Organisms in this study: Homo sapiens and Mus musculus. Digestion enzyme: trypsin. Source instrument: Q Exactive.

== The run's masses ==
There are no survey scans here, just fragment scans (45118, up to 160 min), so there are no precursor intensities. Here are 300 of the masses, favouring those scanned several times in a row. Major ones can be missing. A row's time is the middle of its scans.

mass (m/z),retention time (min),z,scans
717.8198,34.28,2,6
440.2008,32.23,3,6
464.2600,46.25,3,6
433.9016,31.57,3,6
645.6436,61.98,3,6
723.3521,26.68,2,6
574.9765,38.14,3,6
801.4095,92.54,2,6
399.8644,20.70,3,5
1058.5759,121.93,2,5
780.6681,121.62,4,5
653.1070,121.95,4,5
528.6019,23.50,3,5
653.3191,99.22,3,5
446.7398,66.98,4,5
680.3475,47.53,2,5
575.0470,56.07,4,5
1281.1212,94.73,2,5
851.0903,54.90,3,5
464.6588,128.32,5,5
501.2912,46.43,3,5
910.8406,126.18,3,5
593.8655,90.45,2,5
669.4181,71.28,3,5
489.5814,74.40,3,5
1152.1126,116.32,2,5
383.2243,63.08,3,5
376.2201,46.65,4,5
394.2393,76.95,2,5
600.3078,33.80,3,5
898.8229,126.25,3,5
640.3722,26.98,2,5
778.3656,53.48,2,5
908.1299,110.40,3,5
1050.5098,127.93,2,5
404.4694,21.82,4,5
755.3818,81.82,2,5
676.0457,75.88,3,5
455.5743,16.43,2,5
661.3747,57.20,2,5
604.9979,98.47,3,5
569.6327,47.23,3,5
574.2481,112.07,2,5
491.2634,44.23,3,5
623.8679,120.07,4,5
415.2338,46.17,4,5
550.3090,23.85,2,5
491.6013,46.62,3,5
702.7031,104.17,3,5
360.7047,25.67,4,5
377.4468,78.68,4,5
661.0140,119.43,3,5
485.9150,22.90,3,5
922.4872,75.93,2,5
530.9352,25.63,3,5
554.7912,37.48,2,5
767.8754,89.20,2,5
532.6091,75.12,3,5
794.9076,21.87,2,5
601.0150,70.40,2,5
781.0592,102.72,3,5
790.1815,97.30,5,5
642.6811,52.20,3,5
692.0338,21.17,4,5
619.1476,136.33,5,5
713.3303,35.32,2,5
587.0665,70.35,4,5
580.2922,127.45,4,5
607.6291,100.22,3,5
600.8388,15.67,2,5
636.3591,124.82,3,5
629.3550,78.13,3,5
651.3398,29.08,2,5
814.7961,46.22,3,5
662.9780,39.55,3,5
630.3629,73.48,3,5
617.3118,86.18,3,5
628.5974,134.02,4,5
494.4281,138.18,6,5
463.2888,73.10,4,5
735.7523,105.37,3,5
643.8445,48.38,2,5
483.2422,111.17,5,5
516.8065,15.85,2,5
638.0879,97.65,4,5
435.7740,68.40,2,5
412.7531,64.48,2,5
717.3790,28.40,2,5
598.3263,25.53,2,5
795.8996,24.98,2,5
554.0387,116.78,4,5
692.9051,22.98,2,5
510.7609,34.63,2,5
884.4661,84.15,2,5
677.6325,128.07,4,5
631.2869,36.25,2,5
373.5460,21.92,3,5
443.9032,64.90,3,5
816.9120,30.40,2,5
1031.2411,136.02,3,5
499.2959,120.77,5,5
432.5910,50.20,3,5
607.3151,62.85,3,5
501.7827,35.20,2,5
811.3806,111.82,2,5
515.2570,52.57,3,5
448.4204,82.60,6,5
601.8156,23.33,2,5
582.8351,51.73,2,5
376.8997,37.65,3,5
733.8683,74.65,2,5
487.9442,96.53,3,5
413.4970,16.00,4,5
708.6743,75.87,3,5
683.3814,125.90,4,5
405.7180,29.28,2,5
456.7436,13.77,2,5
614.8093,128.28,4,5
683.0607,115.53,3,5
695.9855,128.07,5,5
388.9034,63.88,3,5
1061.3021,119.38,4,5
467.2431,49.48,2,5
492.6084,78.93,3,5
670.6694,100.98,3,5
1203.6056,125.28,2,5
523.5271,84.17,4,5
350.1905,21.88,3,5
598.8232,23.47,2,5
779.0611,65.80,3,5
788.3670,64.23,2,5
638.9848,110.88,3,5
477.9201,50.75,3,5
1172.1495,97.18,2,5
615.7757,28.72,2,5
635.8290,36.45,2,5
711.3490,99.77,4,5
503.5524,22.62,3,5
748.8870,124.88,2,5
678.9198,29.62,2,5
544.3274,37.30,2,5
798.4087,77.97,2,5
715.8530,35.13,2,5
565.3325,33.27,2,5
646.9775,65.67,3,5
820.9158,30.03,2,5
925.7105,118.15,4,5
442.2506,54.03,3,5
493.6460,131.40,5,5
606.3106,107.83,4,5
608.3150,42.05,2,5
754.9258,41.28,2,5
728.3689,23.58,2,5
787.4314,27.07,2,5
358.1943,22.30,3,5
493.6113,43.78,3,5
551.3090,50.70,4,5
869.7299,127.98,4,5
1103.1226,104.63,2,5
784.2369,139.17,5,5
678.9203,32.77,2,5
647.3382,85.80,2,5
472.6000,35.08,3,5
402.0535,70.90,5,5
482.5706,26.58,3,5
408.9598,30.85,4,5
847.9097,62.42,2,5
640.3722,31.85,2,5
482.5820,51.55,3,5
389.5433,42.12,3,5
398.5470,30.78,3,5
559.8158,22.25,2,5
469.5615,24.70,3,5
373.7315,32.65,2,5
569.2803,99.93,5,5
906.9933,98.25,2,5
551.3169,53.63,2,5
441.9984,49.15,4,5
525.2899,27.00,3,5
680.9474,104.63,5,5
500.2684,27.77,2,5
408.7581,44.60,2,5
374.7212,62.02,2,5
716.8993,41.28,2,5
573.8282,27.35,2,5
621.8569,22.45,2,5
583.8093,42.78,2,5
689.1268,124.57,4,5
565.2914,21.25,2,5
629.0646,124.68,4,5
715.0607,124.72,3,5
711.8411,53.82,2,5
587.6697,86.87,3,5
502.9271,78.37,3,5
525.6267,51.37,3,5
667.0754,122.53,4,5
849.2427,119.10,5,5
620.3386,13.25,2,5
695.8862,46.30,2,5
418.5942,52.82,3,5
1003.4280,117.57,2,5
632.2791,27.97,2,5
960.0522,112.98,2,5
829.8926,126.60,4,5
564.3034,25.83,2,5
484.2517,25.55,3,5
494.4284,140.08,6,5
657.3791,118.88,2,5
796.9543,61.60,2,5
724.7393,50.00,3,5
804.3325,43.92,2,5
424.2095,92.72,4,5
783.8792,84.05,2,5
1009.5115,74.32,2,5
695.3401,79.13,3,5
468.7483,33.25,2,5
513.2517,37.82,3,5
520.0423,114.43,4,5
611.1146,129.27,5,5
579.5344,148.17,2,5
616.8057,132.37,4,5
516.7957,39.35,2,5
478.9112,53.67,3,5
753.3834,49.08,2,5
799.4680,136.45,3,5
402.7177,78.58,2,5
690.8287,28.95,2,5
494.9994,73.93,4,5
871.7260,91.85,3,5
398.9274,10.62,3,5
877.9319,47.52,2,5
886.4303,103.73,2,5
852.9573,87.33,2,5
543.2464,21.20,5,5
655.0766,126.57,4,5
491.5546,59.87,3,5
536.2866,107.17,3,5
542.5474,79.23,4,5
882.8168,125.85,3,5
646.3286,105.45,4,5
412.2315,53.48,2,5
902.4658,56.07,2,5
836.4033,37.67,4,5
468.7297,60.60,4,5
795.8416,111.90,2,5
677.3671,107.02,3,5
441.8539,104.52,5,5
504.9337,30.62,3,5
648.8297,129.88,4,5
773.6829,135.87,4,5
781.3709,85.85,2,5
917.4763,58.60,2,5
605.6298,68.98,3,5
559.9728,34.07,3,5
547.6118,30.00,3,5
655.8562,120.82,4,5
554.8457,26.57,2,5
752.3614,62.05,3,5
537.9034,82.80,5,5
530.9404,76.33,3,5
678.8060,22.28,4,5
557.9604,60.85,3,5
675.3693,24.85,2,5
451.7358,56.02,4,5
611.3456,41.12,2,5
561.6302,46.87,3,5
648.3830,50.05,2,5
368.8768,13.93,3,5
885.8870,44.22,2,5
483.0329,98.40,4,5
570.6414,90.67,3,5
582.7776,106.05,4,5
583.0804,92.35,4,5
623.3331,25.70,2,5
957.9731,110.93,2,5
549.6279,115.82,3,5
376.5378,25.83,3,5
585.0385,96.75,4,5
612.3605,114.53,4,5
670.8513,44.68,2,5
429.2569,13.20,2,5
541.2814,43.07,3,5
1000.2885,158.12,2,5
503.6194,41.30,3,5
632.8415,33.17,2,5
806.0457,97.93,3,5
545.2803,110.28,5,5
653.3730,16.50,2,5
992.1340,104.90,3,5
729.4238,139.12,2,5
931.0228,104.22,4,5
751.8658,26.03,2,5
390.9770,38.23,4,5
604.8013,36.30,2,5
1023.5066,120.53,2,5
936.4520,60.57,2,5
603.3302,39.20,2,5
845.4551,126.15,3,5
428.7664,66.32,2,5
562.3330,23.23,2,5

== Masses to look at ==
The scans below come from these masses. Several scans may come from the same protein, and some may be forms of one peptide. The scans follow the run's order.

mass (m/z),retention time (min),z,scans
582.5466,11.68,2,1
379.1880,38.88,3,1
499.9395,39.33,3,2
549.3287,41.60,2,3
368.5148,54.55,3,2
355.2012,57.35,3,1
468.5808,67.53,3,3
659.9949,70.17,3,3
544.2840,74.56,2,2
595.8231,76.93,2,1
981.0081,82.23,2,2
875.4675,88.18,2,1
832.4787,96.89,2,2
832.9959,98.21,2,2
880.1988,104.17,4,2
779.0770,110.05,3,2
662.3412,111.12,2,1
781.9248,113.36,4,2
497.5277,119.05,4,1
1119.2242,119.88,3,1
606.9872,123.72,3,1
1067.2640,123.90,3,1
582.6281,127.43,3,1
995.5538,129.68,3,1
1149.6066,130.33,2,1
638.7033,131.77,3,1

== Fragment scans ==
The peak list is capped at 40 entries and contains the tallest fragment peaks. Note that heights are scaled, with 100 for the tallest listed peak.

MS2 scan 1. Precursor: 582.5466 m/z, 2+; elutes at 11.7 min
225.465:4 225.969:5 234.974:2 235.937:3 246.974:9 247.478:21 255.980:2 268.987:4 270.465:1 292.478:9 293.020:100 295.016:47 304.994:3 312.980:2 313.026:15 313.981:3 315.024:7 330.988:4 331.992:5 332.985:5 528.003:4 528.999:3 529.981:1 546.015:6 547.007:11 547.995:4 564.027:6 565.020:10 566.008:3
Peak assignments: no ion series assigned
Peptide: unidentified

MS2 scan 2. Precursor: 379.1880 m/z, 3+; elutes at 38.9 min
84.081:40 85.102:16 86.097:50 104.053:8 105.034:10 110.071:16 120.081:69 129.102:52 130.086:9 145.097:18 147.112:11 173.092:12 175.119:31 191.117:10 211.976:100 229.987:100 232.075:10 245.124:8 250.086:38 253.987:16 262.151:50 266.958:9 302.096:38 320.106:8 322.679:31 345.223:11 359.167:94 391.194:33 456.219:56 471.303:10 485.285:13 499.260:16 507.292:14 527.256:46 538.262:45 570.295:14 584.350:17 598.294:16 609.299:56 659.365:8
Peak assignments: y(1)+ = 175.12, y(2)+ = 262.15, y(3)+ = 391.19, y(4)+ = 538.26, y(5)+ = 609.30, b(3)+ = 359.17, b(4)+ = 456.22, b(5)+ = 527.26, b(6)+ = 598.29, y(2)-NH3+ = 245.12, a(5)+ = 499.26, a(6)+ = 570.30, F immonium = 120.08
Peptide: RSDPAAFESR - near certain, 99%
From: ATP synthase mitochondrial F1 complex assembly factor 1 (ATPAF1, Q5TC12)

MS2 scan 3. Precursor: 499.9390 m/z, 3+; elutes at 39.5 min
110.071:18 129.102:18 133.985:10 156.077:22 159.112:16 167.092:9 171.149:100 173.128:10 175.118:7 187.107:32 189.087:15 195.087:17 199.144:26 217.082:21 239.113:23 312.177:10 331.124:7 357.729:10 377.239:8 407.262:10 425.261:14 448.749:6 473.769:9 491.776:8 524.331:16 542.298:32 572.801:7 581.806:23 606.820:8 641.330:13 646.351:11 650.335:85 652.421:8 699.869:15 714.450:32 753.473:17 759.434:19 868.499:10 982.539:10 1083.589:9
Peak assignments: y(1)+ = 156.08, y(2)+ = 312.18, y(3)+ = 425.26, y(4)+ = 524.33, y(5)+ = 652.42, y(6)+ = 753.47, y(6)++ = 377.24, y(7)+ = 868.50, y(8)+ = 982.54, y(8)++ = 491.78, y(9)+ = 1083.59, y(9)++ = 542.30, y(10)++ = 606.82, y(11)++ = 650.34, y(12)++ = 699.87, b(2)+ = 199.14, y(11)-H2O++ = 641.33, a(2)+ = 171.15, internal-VS-CO = 159.11, internal-VS = 187.11, internal-SE-CO = 189.09, internal-SE = 217.08, internal-TND = 331.12, H immonium = 110.07
Peptide: VVSETNDTKVLRH - near certain, 99%
From: Keratin, type I cytoskeletal 18 (KRT18, P05783) (or a close relative)

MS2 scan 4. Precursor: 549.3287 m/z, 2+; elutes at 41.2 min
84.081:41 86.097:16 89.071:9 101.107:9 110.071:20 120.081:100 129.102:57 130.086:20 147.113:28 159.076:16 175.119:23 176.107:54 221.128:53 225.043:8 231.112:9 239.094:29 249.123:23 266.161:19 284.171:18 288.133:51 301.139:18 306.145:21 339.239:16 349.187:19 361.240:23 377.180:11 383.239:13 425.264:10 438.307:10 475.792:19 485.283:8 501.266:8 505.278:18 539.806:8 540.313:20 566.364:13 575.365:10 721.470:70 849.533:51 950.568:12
Peak assignments: y(1)+ = 147.11, y(2)+ = 284.17, y(3)+ = 383.24, y(6)+ = 721.47, y(6)++ = 361.24, y(8)+ = 849.53, y(8)++ = 425.26, y(9)+ = 950.57, y(9)++ = 475.79, b(2)+ = 249.12, b(3)+ = 306.15, b(4)+ = 377.18, y(1)-H2O+ = 129.10, y(1)-NH3+ = 130.09, y(2)-H2O+ = 266.16, b(2)-H2O+ = 231.11, b(3)-H2O+ = 288.13, a(2)+ = 221.13, a(4)+ = 349.19, internal-TG = 159.08, internal-PLK = 339.24, internal-PLKV = 438.31, internal-PLKVH = 575.37, K-NH3 immonium = 84.08, L/I immonium = 86.10, K immonium = 101.11, H immonium = 110.07, F immonium = 120.08
Peptide: FTGAPLKVHK - near certain, 99%
From: Metaxin-1 (MTX1, Q13505)

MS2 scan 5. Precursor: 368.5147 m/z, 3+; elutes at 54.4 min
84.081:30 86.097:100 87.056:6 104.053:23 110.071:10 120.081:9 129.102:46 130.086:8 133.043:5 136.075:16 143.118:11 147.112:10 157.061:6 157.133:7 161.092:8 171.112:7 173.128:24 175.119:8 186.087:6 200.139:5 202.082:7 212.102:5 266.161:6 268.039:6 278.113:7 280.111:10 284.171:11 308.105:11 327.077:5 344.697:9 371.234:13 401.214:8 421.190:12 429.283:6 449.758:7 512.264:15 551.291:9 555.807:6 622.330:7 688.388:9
Peak assignments: y(1)+ = 147.11, y(2)+ = 284.17, y(4)+ = 512.26, b(2)+ = 202.08, y(1)-H2O+ = 129.10, y(1)-NH3+ = 130.09, y(2)-H2O+ = 266.16, K-NH3 immonium = 84.08, L/I immonium = 86.10, N immonium = 87.06, M immonium = 104.05, H immonium = 110.07, Y immonium = 136.08
Peptide: SNYNLPMHK - near certain, 99%
From: Large ribosomal subunit protein uL4 (RPL4, P36578)

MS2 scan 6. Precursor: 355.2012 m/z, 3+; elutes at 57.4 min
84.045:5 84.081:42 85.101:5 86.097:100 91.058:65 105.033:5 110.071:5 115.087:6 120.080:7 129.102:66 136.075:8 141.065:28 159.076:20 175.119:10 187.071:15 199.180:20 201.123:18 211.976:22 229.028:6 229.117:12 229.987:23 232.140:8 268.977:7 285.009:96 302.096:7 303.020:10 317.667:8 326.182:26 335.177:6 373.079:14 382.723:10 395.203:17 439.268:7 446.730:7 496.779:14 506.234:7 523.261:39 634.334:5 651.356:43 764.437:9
Peak assignments: y(1)+ = 175.12, y(2)+ = 232.14, y(3)+ = 395.20, y(4)+ = 523.26, y(5)+ = 651.36, y(5)++ = 326.18, y(6)+ = 764.44, y(6)++ = 382.72, y(7)++ = 439.27, y(8)++ = 496.78, b(2)+ = 187.07, y(4)-NH3+ = 506.23, y(5)-NH3+ = 634.33, y(5)-NH3++ = 317.67, a(2)+ = 159.08, internal-DL-CO = 201.12, internal-DL = 229.12, Q-NH3 immonium = 84.05, K-NH3 immonium = 84.08, L/I immonium = 86.10, Y immonium = 136.08
Peptide: ADLIKQYGR - near certain, 99%
From: Inactive hydroxysteroid dehydrogenase-like protein 1 (HSDL1, Q3SXM5)

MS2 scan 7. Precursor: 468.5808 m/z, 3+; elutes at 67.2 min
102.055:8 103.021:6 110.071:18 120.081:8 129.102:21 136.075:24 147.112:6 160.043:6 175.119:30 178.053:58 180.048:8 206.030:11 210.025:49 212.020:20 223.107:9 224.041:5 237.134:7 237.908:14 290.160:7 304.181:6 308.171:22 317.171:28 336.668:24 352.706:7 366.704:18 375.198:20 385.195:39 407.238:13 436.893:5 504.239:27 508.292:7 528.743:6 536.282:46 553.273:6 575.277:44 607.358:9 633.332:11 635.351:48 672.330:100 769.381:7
Peak assignments: y(1)+ = 175.12, y(3)+ = 375.20, y(4)+ = 504.24, y(5)+ = 575.28, y(6)+ = 672.33, y(6)++ = 336.67, y(7)+ = 769.38, y(7)++ = 385.20, b(3)+ = 308.17, b(4)+ = 407.24, b(5)+ = 536.28, b(6)+ = 635.35, b(7)++ = 366.70, b(3)-H2O+ = 290.16, a(6)+ = 607.36, internal-HV = 237.13, E immonium = 102.06, H immonium = 110.07
Peptide: GIHVEVPPAEAER - near certain, 99%
From: Electron transfer flavoprotein subunit beta (ETFB, P38117)

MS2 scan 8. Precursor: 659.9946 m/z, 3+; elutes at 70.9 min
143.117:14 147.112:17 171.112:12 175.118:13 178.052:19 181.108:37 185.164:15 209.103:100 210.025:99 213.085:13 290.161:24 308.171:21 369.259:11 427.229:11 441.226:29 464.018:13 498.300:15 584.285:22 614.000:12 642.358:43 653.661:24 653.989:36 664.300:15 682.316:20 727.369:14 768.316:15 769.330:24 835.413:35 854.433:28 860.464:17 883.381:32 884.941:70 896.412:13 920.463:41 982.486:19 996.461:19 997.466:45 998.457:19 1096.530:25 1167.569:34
Peak assignments: y(1)+ = 147.11, y(6)+ = 769.33, y(7)+ = 883.38, y(8)+ = 996.46, b(3)+ = 369.26, b(4)+ = 498.30, b(6)+ = 642.36, b(8)+ = 854.43, b(9)+ = 982.49, precursor-H2O+++ = 653.99
Peptide: RVIESGPDQLNDNEYTK - very likely, 90%

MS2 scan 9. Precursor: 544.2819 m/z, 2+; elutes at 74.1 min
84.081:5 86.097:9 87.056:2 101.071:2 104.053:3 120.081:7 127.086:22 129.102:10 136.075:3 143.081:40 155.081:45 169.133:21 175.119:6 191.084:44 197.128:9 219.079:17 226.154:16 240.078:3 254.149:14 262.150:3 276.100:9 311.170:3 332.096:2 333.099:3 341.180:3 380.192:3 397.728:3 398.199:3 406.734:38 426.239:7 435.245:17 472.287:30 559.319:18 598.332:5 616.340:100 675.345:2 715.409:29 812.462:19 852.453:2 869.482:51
Peak assignments: y(1)+ = 175.12, y(5)+ = 616.34, y(6)+ = 715.41, y(7)+ = 812.46, y(7)++ = 406.73, y(8)+ = 869.48, y(8)++ = 435.25, b(2)+ = 219.08, b(3)+ = 276.10, y(5)-H2O+ = 598.33, y(7)-H2O++ = 397.73, y(8)-NH3+ = 852.45, y(8)-H2O++ = 426.24, b(2)-CH4SO+ = 155.08, a(2)+ = 191.08, internal-PV-CO = 169.13, internal-PV = 197.13, internal-GPV = 254.15, K-NH3 immonium = 84.08, M immonium = 104.05
Peptide: AM[Oxidation]GPVKESPR - likely, 75%; alternatively another sequence or form - long shot, 25%

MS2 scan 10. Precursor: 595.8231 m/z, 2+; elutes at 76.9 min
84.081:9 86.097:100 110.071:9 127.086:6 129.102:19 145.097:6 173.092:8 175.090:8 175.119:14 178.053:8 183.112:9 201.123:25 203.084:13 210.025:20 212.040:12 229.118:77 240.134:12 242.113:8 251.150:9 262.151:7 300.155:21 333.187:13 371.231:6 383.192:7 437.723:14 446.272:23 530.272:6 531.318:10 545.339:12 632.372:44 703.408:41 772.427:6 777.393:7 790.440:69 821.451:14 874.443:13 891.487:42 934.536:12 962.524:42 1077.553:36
Peak assignments: y(1)+ = 175.12, y(2)+ = 262.15, y(3)+ = 333.19, y(4)+ = 446.27, y(5)+ = 545.34, y(6)+ = 632.37, y(7)+ = 703.41, y(8)+ = 790.44, y(9)+ = 891.49, y(10)+ = 962.52, y(11)+ = 1077.55, b(2)+ = 229.12, b(3)+ = 300.16, y(8)-H2O+ = 772.43, y(11)-H2O++ = 530.27, b(4)-H2O+ = 383.19, a(2)+ = 201.12, internal-AT-CO = 145.10, internal-AT = 173.09, internal-ASVL = 371.23, L/I immonium = 86.10
Peptide: IDATSASVLASR - near certain, 99%
From: Protein disulfide-isomerase A4 (PDIA4, P13667)

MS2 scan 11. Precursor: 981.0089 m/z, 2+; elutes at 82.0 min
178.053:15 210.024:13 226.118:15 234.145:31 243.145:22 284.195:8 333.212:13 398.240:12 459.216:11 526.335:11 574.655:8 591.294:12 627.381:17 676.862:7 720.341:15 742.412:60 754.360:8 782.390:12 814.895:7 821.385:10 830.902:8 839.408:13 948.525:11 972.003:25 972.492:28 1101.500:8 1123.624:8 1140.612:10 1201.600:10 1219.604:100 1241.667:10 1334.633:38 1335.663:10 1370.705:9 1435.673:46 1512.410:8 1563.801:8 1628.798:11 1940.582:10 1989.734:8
Peak assignments: y(2)+ = 234.15, y(3)+ = 333.21, y(5)+ = 591.29, y(6)+ = 720.34, y(7)+ = 821.39, y(11)+ = 1219.60, y(12)+ = 1334.63, y(13)+ = 1435.67, y(14)+ = 1563.80, y(14)++ = 782.39, y(15)++ = 839.41, b(3)+ = 284.20, b(4)+ = 398.24, b(5)+ = 526.34, b(6)+ = 627.38, b(7)+ = 742.41, b(11)+ = 1140.61, b(12)+ = 1241.67, b(13)+ = 1370.71, b(15)+ = 1628.80, b(15)++ = 814.90, y(11)-H2O+ = 1201.60, y(15)-NH3++ = 830.90, b(13)-H2O++ = 676.86, precursor-H2O++ = 972.00, precursor-NH3++ = 972.49, internal-NK = 243.15, internal-NKTD = 459.22
Peptide: LGINKTDPSTLTEEEVSK - near certain, 99%
From: Monofunctional C1-tetrahydrofolate synthase, mitochondrial (MTHFD1L, Q6UB35)

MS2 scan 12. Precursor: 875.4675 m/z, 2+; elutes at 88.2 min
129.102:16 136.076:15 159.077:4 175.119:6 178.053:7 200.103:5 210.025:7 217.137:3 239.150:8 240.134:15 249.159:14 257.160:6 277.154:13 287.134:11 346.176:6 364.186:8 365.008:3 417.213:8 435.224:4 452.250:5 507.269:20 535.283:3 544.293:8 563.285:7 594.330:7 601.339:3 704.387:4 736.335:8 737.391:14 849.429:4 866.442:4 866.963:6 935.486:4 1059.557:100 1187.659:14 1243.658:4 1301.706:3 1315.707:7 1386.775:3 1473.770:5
Peak assignments: y(1)+ = 175.12, y(4)+ = 507.27, y(6)+ = 736.34, y(7)+ = 849.43, y(9)+ = 1059.56, y(10)+ = 1187.66, y(10)++ = 594.33, y(11)+ = 1315.71, y(13)+ = 1473.77, y(13)++ = 737.39, b(2)+ = 277.15, b(3)+ = 364.19, b(4)+ = 435.22, b(5)+ = 563.29, b(11)+ = 1243.66, b(3)-H2O+ = 346.18, b(4)-H2O+ = 417.21, a(2)+ = 249.16, a(5)+ = 535.28, precursor-NH3++ = 866.96, internal-SA = 159.08, internal-AQ = 200.10, internal-QK = 257.16, internal-SAQ = 287.13, Y immonium = 136.08
Peptide: YLSAQKPLLNDGQFR - near certain, 99%
From: Carnitine O-palmitoyltransferase 2, mitochondrial (CPT2, P23786)

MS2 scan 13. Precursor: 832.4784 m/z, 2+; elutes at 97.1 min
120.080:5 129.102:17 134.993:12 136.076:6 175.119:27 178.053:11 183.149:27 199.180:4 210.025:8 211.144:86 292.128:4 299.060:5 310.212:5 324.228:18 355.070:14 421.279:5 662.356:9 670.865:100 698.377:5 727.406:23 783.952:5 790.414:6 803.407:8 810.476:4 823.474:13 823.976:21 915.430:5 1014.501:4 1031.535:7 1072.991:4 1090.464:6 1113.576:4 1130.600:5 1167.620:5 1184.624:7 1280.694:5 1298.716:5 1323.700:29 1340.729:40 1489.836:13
Peak assignments: y(1)+ = 175.12, y(7)+ = 803.41, y(9)+ = 1031.54, y(10)+ = 1130.60, y(12)+ = 1340.73, y(12)++ = 670.87, y(13)++ = 727.41, y(14)++ = 783.95, b(2)+ = 211.14, b(3)+ = 324.23, b(4)+ = 421.28, b(14)+ = 1489.84, y(8)-NH3+ = 915.43, y(9)-NH3+ = 1014.50, y(10)-NH3+ = 1113.58, y(12)-NH3+ = 1323.70, y(12)-NH3++ = 662.36, a(2)+ = 183.15, precursor-H2O++ = 823.47, precursor-NH3++ = 823.98, internal-PIV = 310.21
Peptide: PLIPIVVEQTGRGER - near certain, 99%
From: ATP-dependent Clp protease proteolytic subunit, mitochondrial (CLPP, Q16740)

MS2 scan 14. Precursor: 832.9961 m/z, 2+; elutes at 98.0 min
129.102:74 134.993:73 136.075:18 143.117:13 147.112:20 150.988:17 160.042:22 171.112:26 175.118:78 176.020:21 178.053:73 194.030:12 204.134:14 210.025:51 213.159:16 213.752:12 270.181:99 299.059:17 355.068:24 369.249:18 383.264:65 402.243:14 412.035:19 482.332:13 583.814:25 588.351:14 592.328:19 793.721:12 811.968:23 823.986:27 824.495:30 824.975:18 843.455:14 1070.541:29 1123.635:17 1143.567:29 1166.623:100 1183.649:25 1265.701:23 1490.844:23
Peak assignments: y(1)+ = 175.12, y(3)+ = 402.24, y(7)+ = 843.46, y(10)+ = 1183.65, y(10)++ = 592.33, b(2)+ = 171.11, b(3)+ = 270.18, b(4)+ = 383.26, b(5)+ = 482.33, y(10)-NH3+ = 1166.62, y(10)-NH3++ = 583.81, y(11)-NH3+ = 1265.70, a(2)+ = 143.12, precursor-H2O++ = 823.99, internal-LV = 213.16, precursor-H2O++ M+1 = 824.50
Peptide: GLVLVPSRELAQQVR - near certain, 99%
From: Probable ATP-dependent RNA helicase DDX28 (DDX28, Q9NUL7)

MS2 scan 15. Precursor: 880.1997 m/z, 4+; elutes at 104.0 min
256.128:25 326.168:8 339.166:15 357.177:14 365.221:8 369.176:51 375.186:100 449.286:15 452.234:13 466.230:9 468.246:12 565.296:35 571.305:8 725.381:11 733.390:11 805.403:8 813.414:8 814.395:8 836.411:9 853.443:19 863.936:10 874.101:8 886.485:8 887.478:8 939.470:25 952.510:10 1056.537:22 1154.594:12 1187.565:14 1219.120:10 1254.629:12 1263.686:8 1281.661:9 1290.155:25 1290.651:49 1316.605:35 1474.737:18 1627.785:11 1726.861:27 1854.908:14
Peak assignments: y(4)+ = 375.19, y(6)+ = 571.31, y(10)+ = 939.47, b(4)+ = 449.29, b(8)+ = 886.49, b(11)+ = 1187.57, b(12)+ = 1316.61, b(15)+ = 1627.79, b(15)++ = 814.40, b(16)+ = 1726.86, b(16)++ = 863.94, b(17)+ = 1854.91, b(19)++ = 1056.54, b(21)++ = 1154.59, b(22)++ = 1219.12, b(23)++ = 1254.63, b(24)++ = 1290.16, y(4)-H2O+ = 357.18, b(15)-H2O++ = 805.40, b(24)-NH3++ = 1281.66, internal-PAS = 256.13, internal-EPV = 326.17, internal-EAAP = 369.18, internal-PAAEP = 466.23, internal-PVEAA = 468.25, internal-PVEAAP = 565.30, b(24)++ M+1 = 1290.65
Peptide: VLVHPPQDGEDEPTLVQKEPVEAAPAAEPVPAST - very likely, 90%
From: ATP-dependent Clp protease proteolytic subunit, mitochondrial (CLPP, Q16740)

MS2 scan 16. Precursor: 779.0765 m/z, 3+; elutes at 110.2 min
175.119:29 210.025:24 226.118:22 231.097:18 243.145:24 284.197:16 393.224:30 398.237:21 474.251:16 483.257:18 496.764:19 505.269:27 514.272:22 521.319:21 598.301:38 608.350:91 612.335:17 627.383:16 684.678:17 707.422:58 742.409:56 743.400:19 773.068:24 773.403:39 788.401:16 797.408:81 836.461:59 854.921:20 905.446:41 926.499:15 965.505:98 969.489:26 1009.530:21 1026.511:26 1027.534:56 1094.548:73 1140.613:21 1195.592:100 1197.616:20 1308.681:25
Relative to scan 11, the neutral mass is about 374.20 Da heavier. Shared peaks include scan 11's b(3)+, b(4)+, b(6)+, b(7)+ and b(11)+. Shifted by that mass: that scan's y(2)+ to 608.35 (y(5)+ here), y(3)+ to 707.42 (y(6)+ here), y(5)+ to 965.51 (y(8)+ here), y(6)+ to 1094.55 (y(9)+ here), y(7)+ to 1195.59 (y(10)+ here).
Peak assignments: y(1)+ = 175.12, y(3)+ = 393.22, y(4)+ = 521.32, y(5)+ = 608.35, y(6)+ = 707.42, y(7)+ = 836.46, y(8)+ = 965.51, y(8)++ = 483.26, y(9)+ = 1094.55, y(10)+ = 1195.59, y(10)++ = 598.30, y(11)+ = 1308.68, y(14)++ = 797.41, y(15)++ = 854.92, y(16)++ = 905.45, y(17)++ = 969.49, y(18)++ = 1026.51, y(18)+++ = 684.68, b(3)+ = 284.20, b(4)+ = 398.24, b(6)+ = 627.38, b(7)+ = 742.41, b(9)+ = 926.50, b(10)+ = 1027.53, b(10)++ = 514.27, b(11)+ = 1140.61, y(8)-H2O++ = 474.25, y(14)-H2O++ = 788.40, b(10)-H2O+ = 1009.53, b(10)-H2O++ = 505.27, b(12)-H2O++ = 612.34, precursor-H2O+++ = 773.07, precursor-NH3+++ = 773.40, internal-TE = 231.10, internal-NK = 243.15
Peptide: LGINKTDPSTLTEEEVSKFAR - near certain, 99%
From: Monofunctional C1-tetrahydrofolate synthase, mitochondrial (MTHFD1L, Q6UB35)

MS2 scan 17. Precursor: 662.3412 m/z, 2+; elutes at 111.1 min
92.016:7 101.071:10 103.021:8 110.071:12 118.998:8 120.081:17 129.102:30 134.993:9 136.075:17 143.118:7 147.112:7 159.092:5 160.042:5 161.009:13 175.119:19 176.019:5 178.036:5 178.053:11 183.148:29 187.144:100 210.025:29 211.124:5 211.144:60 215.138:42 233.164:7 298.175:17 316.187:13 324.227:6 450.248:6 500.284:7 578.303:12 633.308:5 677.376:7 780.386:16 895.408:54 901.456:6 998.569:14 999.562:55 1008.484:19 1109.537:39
Peak assignments: y(1)+ = 175.12, y(3)+ = 450.25, y(4)+ = 578.30, y(5)+ = 677.38, y(6)+ = 780.39, y(7)+ = 895.41, y(8)+ = 1008.48, y(9)+ = 1109.54, b(2)+ = 215.14, b(3)+ = 316.19, b(3)-H2O+ = 298.18, a(2)+ = 187.14, Q immonium = 101.07, F immonium = 120.08
Peptide: TLTIDCVQFQR - near certain, 99%
From: Carnitine O-palmitoyltransferase 2, mitochondrial (CPT2, P23786)

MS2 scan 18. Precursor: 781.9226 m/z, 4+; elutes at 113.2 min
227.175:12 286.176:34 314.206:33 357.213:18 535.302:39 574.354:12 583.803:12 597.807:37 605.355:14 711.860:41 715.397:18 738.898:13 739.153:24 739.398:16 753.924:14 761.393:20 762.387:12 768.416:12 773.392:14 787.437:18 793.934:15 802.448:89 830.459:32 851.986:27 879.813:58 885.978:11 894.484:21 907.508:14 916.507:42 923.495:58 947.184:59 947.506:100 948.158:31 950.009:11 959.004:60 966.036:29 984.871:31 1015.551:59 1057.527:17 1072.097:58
Peak assignments: y(11)++ = 605.36, y(14)++ = 753.92, y(15)++ = 802.45, y(15)+++ = 535.30, y(16)++ = 851.99, y(17)++ = 916.51, y(18)++ = 966.04, y(25)+++ = 879.81, y(26)+++ = 923.50, y(27)+++ = 947.18, y(28)+++ = 984.87, y(28)++++ = 738.90, b(3)+ = 286.18, b(4)+ = 357.21, b(12)++ = 597.81, b(14)++ = 711.86, b(15)++ = 761.39, y(15)-NH3++ = 793.93, y(17)-H2O++ = 907.51, y(28)++++ M+1 = 739.15, y(28)++++ M+2 = 739.40
Peptide: TALAMGADRGIHVEVPPAEAERLGPLQVAR - very likely, 90%
From: Electron transfer flavoprotein subunit beta (ETFB, P38117)

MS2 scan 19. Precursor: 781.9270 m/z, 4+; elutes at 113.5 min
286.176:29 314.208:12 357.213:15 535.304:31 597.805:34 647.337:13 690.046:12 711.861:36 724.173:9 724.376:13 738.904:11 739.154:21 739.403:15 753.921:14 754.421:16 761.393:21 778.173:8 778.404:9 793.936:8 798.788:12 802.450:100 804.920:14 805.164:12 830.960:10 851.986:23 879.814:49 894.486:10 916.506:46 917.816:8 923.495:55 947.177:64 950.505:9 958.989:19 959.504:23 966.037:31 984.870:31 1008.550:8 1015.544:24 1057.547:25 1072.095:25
The same precursor as scan 18 and at about the same time. The peaks in common include scan 18's y(16)++, y(17)++, y(18)++, y(25)+++, y(26)+++, y(27)+++, y(28)+++ and y(28)++++.
Peak assignments: y(14)++ = 753.92, y(15)++ = 802.45, y(15)+++ = 535.30, y(16)++ = 851.99, y(17)++ = 916.51, y(18)++ = 966.04, y(19)+++ = 690.05, y(22)+++ = 798.79, y(25)+++ = 879.81, y(26)+++ = 923.50, y(27)+++ = 947.18, y(28)+++ = 984.87, y(28)++++ = 738.90, y(29)+++ = 1008.55, b(3)+ = 286.18, b(4)+ = 357.21, b(11)+ = 1057.55, b(12)++ = 597.81, b(13)++ = 647.34, b(14)++ = 711.86, b(15)++ = 761.39, y(15)-NH3++ = 793.94, y(28)++++ M+1 = 739.15, y(28)++++ M+2 = 739.40, y(14)++ M+1 = 754.42
Peptide: TALAMGADRGIHVEVPPAEAERLGPLQVAR - very likely, 90%
From: Electron transfer flavoprotein subunit beta (ETFB, P38117)

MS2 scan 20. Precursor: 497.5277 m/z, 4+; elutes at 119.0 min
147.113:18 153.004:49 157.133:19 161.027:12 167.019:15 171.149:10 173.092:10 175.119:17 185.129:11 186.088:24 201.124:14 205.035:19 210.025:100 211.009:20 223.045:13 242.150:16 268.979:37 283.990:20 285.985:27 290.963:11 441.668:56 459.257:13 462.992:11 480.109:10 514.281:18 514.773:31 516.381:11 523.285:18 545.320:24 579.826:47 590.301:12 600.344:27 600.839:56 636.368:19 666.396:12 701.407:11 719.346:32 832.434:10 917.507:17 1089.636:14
Peak assignments: y(1)+ = 147.11, y(4)+ = 516.38, y(9)+ = 1089.64, y(9)++ = 545.32, y(12)++ = 701.41, b(2)+ = 186.09, y(10)-H2O++ = 600.34, y(10)-NH3++ = 600.84
Peptide: GQATDIAIQAEEIMKLKK - very likely, 90%
From: ATP-dependent Clp protease proteolytic subunit, mitochondrial (CLPP, Q16740)

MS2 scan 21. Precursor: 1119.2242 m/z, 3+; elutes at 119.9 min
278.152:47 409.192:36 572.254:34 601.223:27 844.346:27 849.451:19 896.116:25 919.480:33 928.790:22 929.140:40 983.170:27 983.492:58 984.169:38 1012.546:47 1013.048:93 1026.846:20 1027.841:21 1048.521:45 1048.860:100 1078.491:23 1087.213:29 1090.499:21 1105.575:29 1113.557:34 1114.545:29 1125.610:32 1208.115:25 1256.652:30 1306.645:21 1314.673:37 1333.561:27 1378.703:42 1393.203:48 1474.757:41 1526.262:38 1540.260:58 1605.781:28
Peak assignments: y(2)+ = 278.15, y(3)+ = 409.19, y(4)+ = 572.25, y(17)++ = 1012.55, y(21)++ = 1256.65, y(26)+++ = 1048.52, b(5)+ = 601.22, b(7)+ = 844.35, y(17)++ M+1 = 1013.05, y(26)+++ M+1 = 1048.86
Peptide: PDSWDKDVYPEPPRRTPVQPNPIVYMMK - very likely, 90%
From: NADH dehydrogenase [ubiquinone] 1 beta subcomplex subunit 10 (NDUFB10, O96000)

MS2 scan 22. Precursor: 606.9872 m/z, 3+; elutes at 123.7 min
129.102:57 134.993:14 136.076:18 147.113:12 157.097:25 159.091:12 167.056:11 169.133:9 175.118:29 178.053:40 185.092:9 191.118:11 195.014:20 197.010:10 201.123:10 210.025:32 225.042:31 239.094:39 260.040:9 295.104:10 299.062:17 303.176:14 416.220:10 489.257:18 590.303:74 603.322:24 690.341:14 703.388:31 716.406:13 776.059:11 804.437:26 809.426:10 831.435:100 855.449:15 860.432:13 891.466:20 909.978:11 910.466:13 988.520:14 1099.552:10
Peak assignments: y(1)+ = 175.12, y(2)+ = 303.18, y(3)+ = 489.26, y(4)+ = 590.30, y(5)+ = 703.39, y(6)+ = 804.44, y(7)+ = 891.47, y(8)+ = 988.52, b(5)+ = 603.32, b(6)+ = 716.41, b(7)+ = 831.44, b(7)++ = 416.22, b(8)-H2O+ = 910.47, a(2)+ = 191.12, precursor++ = 909.98, internal-PS-CO = 157.10, internal-PS = 185.09, W immonium = 159.09
Peptide: FARLDIDPSTITWQR - near certain, 99%
From: Monofunctional C1-tetrahydrofolate synthase, mitochondrial (MTHFD1L, Q6UB35)

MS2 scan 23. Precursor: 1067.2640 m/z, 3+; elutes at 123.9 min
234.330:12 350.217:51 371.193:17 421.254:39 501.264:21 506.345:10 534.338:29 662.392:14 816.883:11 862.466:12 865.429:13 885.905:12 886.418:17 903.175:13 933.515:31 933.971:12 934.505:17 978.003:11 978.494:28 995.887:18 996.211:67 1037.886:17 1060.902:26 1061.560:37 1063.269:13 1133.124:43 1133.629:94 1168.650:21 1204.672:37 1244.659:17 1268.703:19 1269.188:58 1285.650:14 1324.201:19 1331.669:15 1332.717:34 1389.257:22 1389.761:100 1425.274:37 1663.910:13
Peak assignments: y(21)++ = 1133.12, y(22)++ = 1168.65, y(24)++ = 1268.70, y(25)++ = 1332.72, y(26)++ = 1389.26, b(3)+ = 350.22, b(4)+ = 421.25, b(5)+ = 534.34, b(6)+ = 662.39, b(8)+ = 862.47, b(9)+ = 933.52, y(25)-NH3++ = 1324.20, a(5)+ = 506.35, precursor-NH3+++ = 1060.90, internal-LQE = 371.19, y(21)++ M+1 = 1133.63, y(26)++ M+1 = 1389.76
Peptide: VLHALQEAAPEVVQPTTVQSSTIPSLLRGR via the M+2 peak - toss-up, 60%; alternatively another sequence or form - toss-up, 40%
From: Probable ATP-dependent RNA helicase DDX28 (DDX28, Q9NUL7), if the peptide is right

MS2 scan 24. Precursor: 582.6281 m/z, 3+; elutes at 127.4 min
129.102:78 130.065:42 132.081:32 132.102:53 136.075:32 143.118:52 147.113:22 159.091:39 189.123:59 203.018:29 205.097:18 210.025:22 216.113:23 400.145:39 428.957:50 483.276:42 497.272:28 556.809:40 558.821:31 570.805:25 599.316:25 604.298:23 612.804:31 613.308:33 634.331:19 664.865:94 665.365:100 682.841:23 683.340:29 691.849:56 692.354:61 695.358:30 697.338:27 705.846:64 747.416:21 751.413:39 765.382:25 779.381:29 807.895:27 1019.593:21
Peak assignments: y(1)+ = 132.10, y(2)+ = 189.12, y(12)++ = 664.87, b(12)++ = 612.80, b(13)++ = 705.85, b(14)++ = 779.38, b(15)++ = 807.90, b(4)-H2O+ = 400.15, b(12)-NH3++ = 604.30, b(13)-NH3++ = 697.34, W immonium = 159.09, b(12)++ M+1 = 613.31, y(12)++ M+1 = 665.37
Peptide: QSSDPRRGGVPSWFGL - very likely, 90%
From: Large ribosomal subunit protein uL23m (MRPL23, Q16540)

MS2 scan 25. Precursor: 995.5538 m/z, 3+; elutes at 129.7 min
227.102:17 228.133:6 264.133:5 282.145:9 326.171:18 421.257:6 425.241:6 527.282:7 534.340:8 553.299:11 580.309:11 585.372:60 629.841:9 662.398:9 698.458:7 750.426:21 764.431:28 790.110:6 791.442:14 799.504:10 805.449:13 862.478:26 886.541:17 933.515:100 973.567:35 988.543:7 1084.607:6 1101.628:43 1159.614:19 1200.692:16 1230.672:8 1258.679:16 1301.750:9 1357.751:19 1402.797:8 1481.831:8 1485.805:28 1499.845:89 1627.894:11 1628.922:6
Peak assignments: y(5)+ = 585.37, y(6)+ = 698.46, y(7)+ = 799.50, y(8)+ = 886.54, y(9)+ = 973.57, y(10)+ = 1101.63, y(11)+ = 1200.69, y(12)+ = 1301.75, y(13)+ = 1402.80, y(14)+ = 1499.85, y(14)++ = 750.43, y(15)+ = 1627.89, b(4)+ = 421.26, b(5)+ = 534.34, b(6)+ = 662.40, b(7)+ = 791.44, b(8)+ = 862.48, b(9)+ = 933.52, b(11)+ = 1159.61, b(11)++ = 580.31, b(12)+ = 1258.68, b(12)++ = 629.84, b(13)+ = 1357.75, b(14)+ = 1485.81, y(10)-NH3+ = 1084.61, y(14)-H2O+ = 1481.83, y(15)-H2O++ = 805.45, internal-PE = 227.10, internal-VQ = 228.13, internal-PEV = 326.17, internal-PEVV = 425.24, internal-PTTVQ = 527.28, internal-PEVVQ = 553.30
Peptide: VLHALQEAAPEVVQPTTVQSSTIPSLLR - near certain, 99%
From: Probable ATP-dependent RNA helicase DDX28 (DDX28, Q9NUL7)

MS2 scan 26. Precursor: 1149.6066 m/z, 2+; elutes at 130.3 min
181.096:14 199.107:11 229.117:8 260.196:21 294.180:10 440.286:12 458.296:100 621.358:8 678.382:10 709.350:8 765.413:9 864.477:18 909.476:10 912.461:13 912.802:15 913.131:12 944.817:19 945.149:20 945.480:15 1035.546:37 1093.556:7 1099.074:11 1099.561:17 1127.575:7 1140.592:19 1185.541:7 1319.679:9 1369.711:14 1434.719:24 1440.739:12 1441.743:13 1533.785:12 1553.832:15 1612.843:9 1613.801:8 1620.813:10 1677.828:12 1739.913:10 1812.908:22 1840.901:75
Compared with scan 10, the neutral mass is about 1107.57 Da heavier. Recurring here: that scan's b(2)+. Shifted by that mass: scan 10's y(2)+ to 1369.71 (y(12)+ here), y(3)+ to 1440.74 (y(13)+ here), y(4)+ to 1553.83 (y(14)+ here), y(6)+ to 1739.91 (y(16)+ here).
Peak assignments: y(2)+ = 260.20, y(4)+ = 458.30, y(5)+ = 621.36, y(6)+ = 678.38, y(7)+ = 765.41, y(8)+ = 864.48, y(12)+ = 1369.71, y(13)+ = 1440.74, y(14)+ = 1553.83, y(16)+ = 1739.91, y(20)++ = 1035.55, b(2)+ = 229.12, b(13)+ = 1319.68, b(14)+ = 1434.72, b(15)+ = 1533.79, b(16)+ = 1620.81, b(17)+ = 1677.83, b(18)+ = 1840.90, y(4)-H2O+ = 440.29, b(14)-NH3++ = 709.35, a(18)+ = 1812.91, precursor-H2O++ = 1140.59, internal-PT-H2O = 181.10, internal-PT = 199.11, y(13)+ M+1 = 1441.74
Peptide: IDATSASVLASRFDVSGYPTIK - near certain, 99%
From: Protein disulfide-isomerase A4 (PDIA4, P13667)

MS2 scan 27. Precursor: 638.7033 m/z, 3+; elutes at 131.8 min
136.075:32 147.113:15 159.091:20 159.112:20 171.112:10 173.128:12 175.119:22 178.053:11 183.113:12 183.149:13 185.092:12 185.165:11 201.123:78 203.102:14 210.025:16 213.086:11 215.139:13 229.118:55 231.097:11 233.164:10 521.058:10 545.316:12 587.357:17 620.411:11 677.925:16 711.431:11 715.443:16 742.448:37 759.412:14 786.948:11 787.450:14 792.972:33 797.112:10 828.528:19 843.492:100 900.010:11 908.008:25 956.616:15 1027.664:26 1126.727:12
Peak assignments: y(5)+ = 587.36, y(6)+ = 715.44, y(7)+ = 828.53, y(8)+ = 956.62, y(9)+ = 1027.66, y(10)+ = 1126.73, y(11)++ = 620.41, y(12)++ = 677.93, y(13)++ = 742.45, y(14)++ = 792.97, y(15)++ = 843.49, y(16)++ = 908.01, b(2)+ = 229.12, a(2)+ = 201.12, internal-VA = 171.11, internal-TT-H2O = 185.09, internal-TT = 203.10, internal-ET-H2O = 213.09, internal-ET = 231.10
Peptide: VETTEDLVAKLKEIGRI - near certain, 99%
From: Electron transfer flavoprotein subunit beta (ETFB, P38117)

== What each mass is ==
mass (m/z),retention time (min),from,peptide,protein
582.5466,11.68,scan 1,unassigned,-
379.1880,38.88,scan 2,RSDPAAFESR,ATPAF1
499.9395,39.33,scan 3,VVSETNDTKVLRH,KRT18 (or a close relative)
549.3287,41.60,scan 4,FTGAPLKVHK,MTX1
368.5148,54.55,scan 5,SNYNLPMHK,RPL4
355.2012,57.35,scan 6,ADLIKQYGR,HSDL1
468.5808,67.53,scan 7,GIHVEVPPAEAER,ETFB
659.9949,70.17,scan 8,RVIESGPDQLNDNEYTK,-
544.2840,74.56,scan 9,AM[Oxidation]GPVKESPR (uncertain),-
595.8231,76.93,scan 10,IDATSASVLASR,PDIA4
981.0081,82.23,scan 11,LGINKTDPSTLTEEEVSK,MTHFD1L
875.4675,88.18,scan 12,YLSAQKPLLNDGQFR,CPT2
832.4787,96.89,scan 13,PLIPIVVEQTGRGER,CLPP
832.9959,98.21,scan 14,GLVLVPSRELAQQVR,DDX28
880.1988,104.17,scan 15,VLVHPPQDGEDEPTLVQKEPVEAAPAAEPVPAST,CLPP
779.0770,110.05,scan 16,LGINKTDPSTLTEEEVSKFAR,MTHFD1L
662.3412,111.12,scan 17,TLTIDCVQFQR,CPT2
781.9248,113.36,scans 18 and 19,TALAMGADRGIHVEVPPAEAERLGPLQVAR,ETFB
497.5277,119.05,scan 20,GQATDIAIQAEEIMKLKK,CLPP
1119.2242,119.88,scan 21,PDSWDKDVYPEPPRRTPVQPNPIVYMMK,NDUFB10
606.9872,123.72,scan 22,FARLDIDPSTITWQR,MTHFD1L
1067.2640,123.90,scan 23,VLHALQEAAPEVVQPTTVQSSTIPSLLRGR via the M+2 peak (uncertain),"DDX28, if the peptide is right"
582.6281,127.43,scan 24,QSSDPRRGGVPSWFGL,MRPL23
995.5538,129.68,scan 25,VLHALQEAAPEVVQPTTVQSSTIPSLLR,DDX28
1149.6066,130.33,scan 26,IDATSASVLASRFDVSGYPTIK,PDIA4
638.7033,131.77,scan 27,VETTEDLVAKLKEIGRI,ETFB

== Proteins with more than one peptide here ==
- Scans 7, 18, 19 and 27: 3 peptides of Electron transfer flavoprotein subunit beta (ETFB, P38117). These scans cover residues 77-106 and 239-255 of its 255 residues.
- Scans 10 and 26: 2 peptides of Protein disulfide-isomerase A4 (PDIA4, P13667). These scans cover residues 120-141 of its 645 residues.
- Scans 11, 16 and 22: 3 peptides of Monofunctional C1-tetrahydrofolate synthase, mitochondrial (MTHFD1L, Q6UB35). These scans cover residues 543-575 of its 978 residues.
- Scans 12 and 17: 2 peptides of Carnitine O-palmitoyltransferase 2, mitochondrial (CPT2, P23786). These scans cover residues 64-78 and 440-450 of its 658 residues.
- Scans 13, 15 and 20: 3 peptides of ATP-dependent Clp protease proteolytic subunit, mitochondrial (CLPP, Q16740). These scans cover residues 57-71, 186-203 and 244-277 of its 277 residues.
- Scans 14 and 25: 2 peptides of Probable ATP-dependent RNA helicase DDX28 (DDX28, Q9NUL7). These scans cover residues 137-164 and 206-220 of its 540 residues. Scan 23 may belong here too.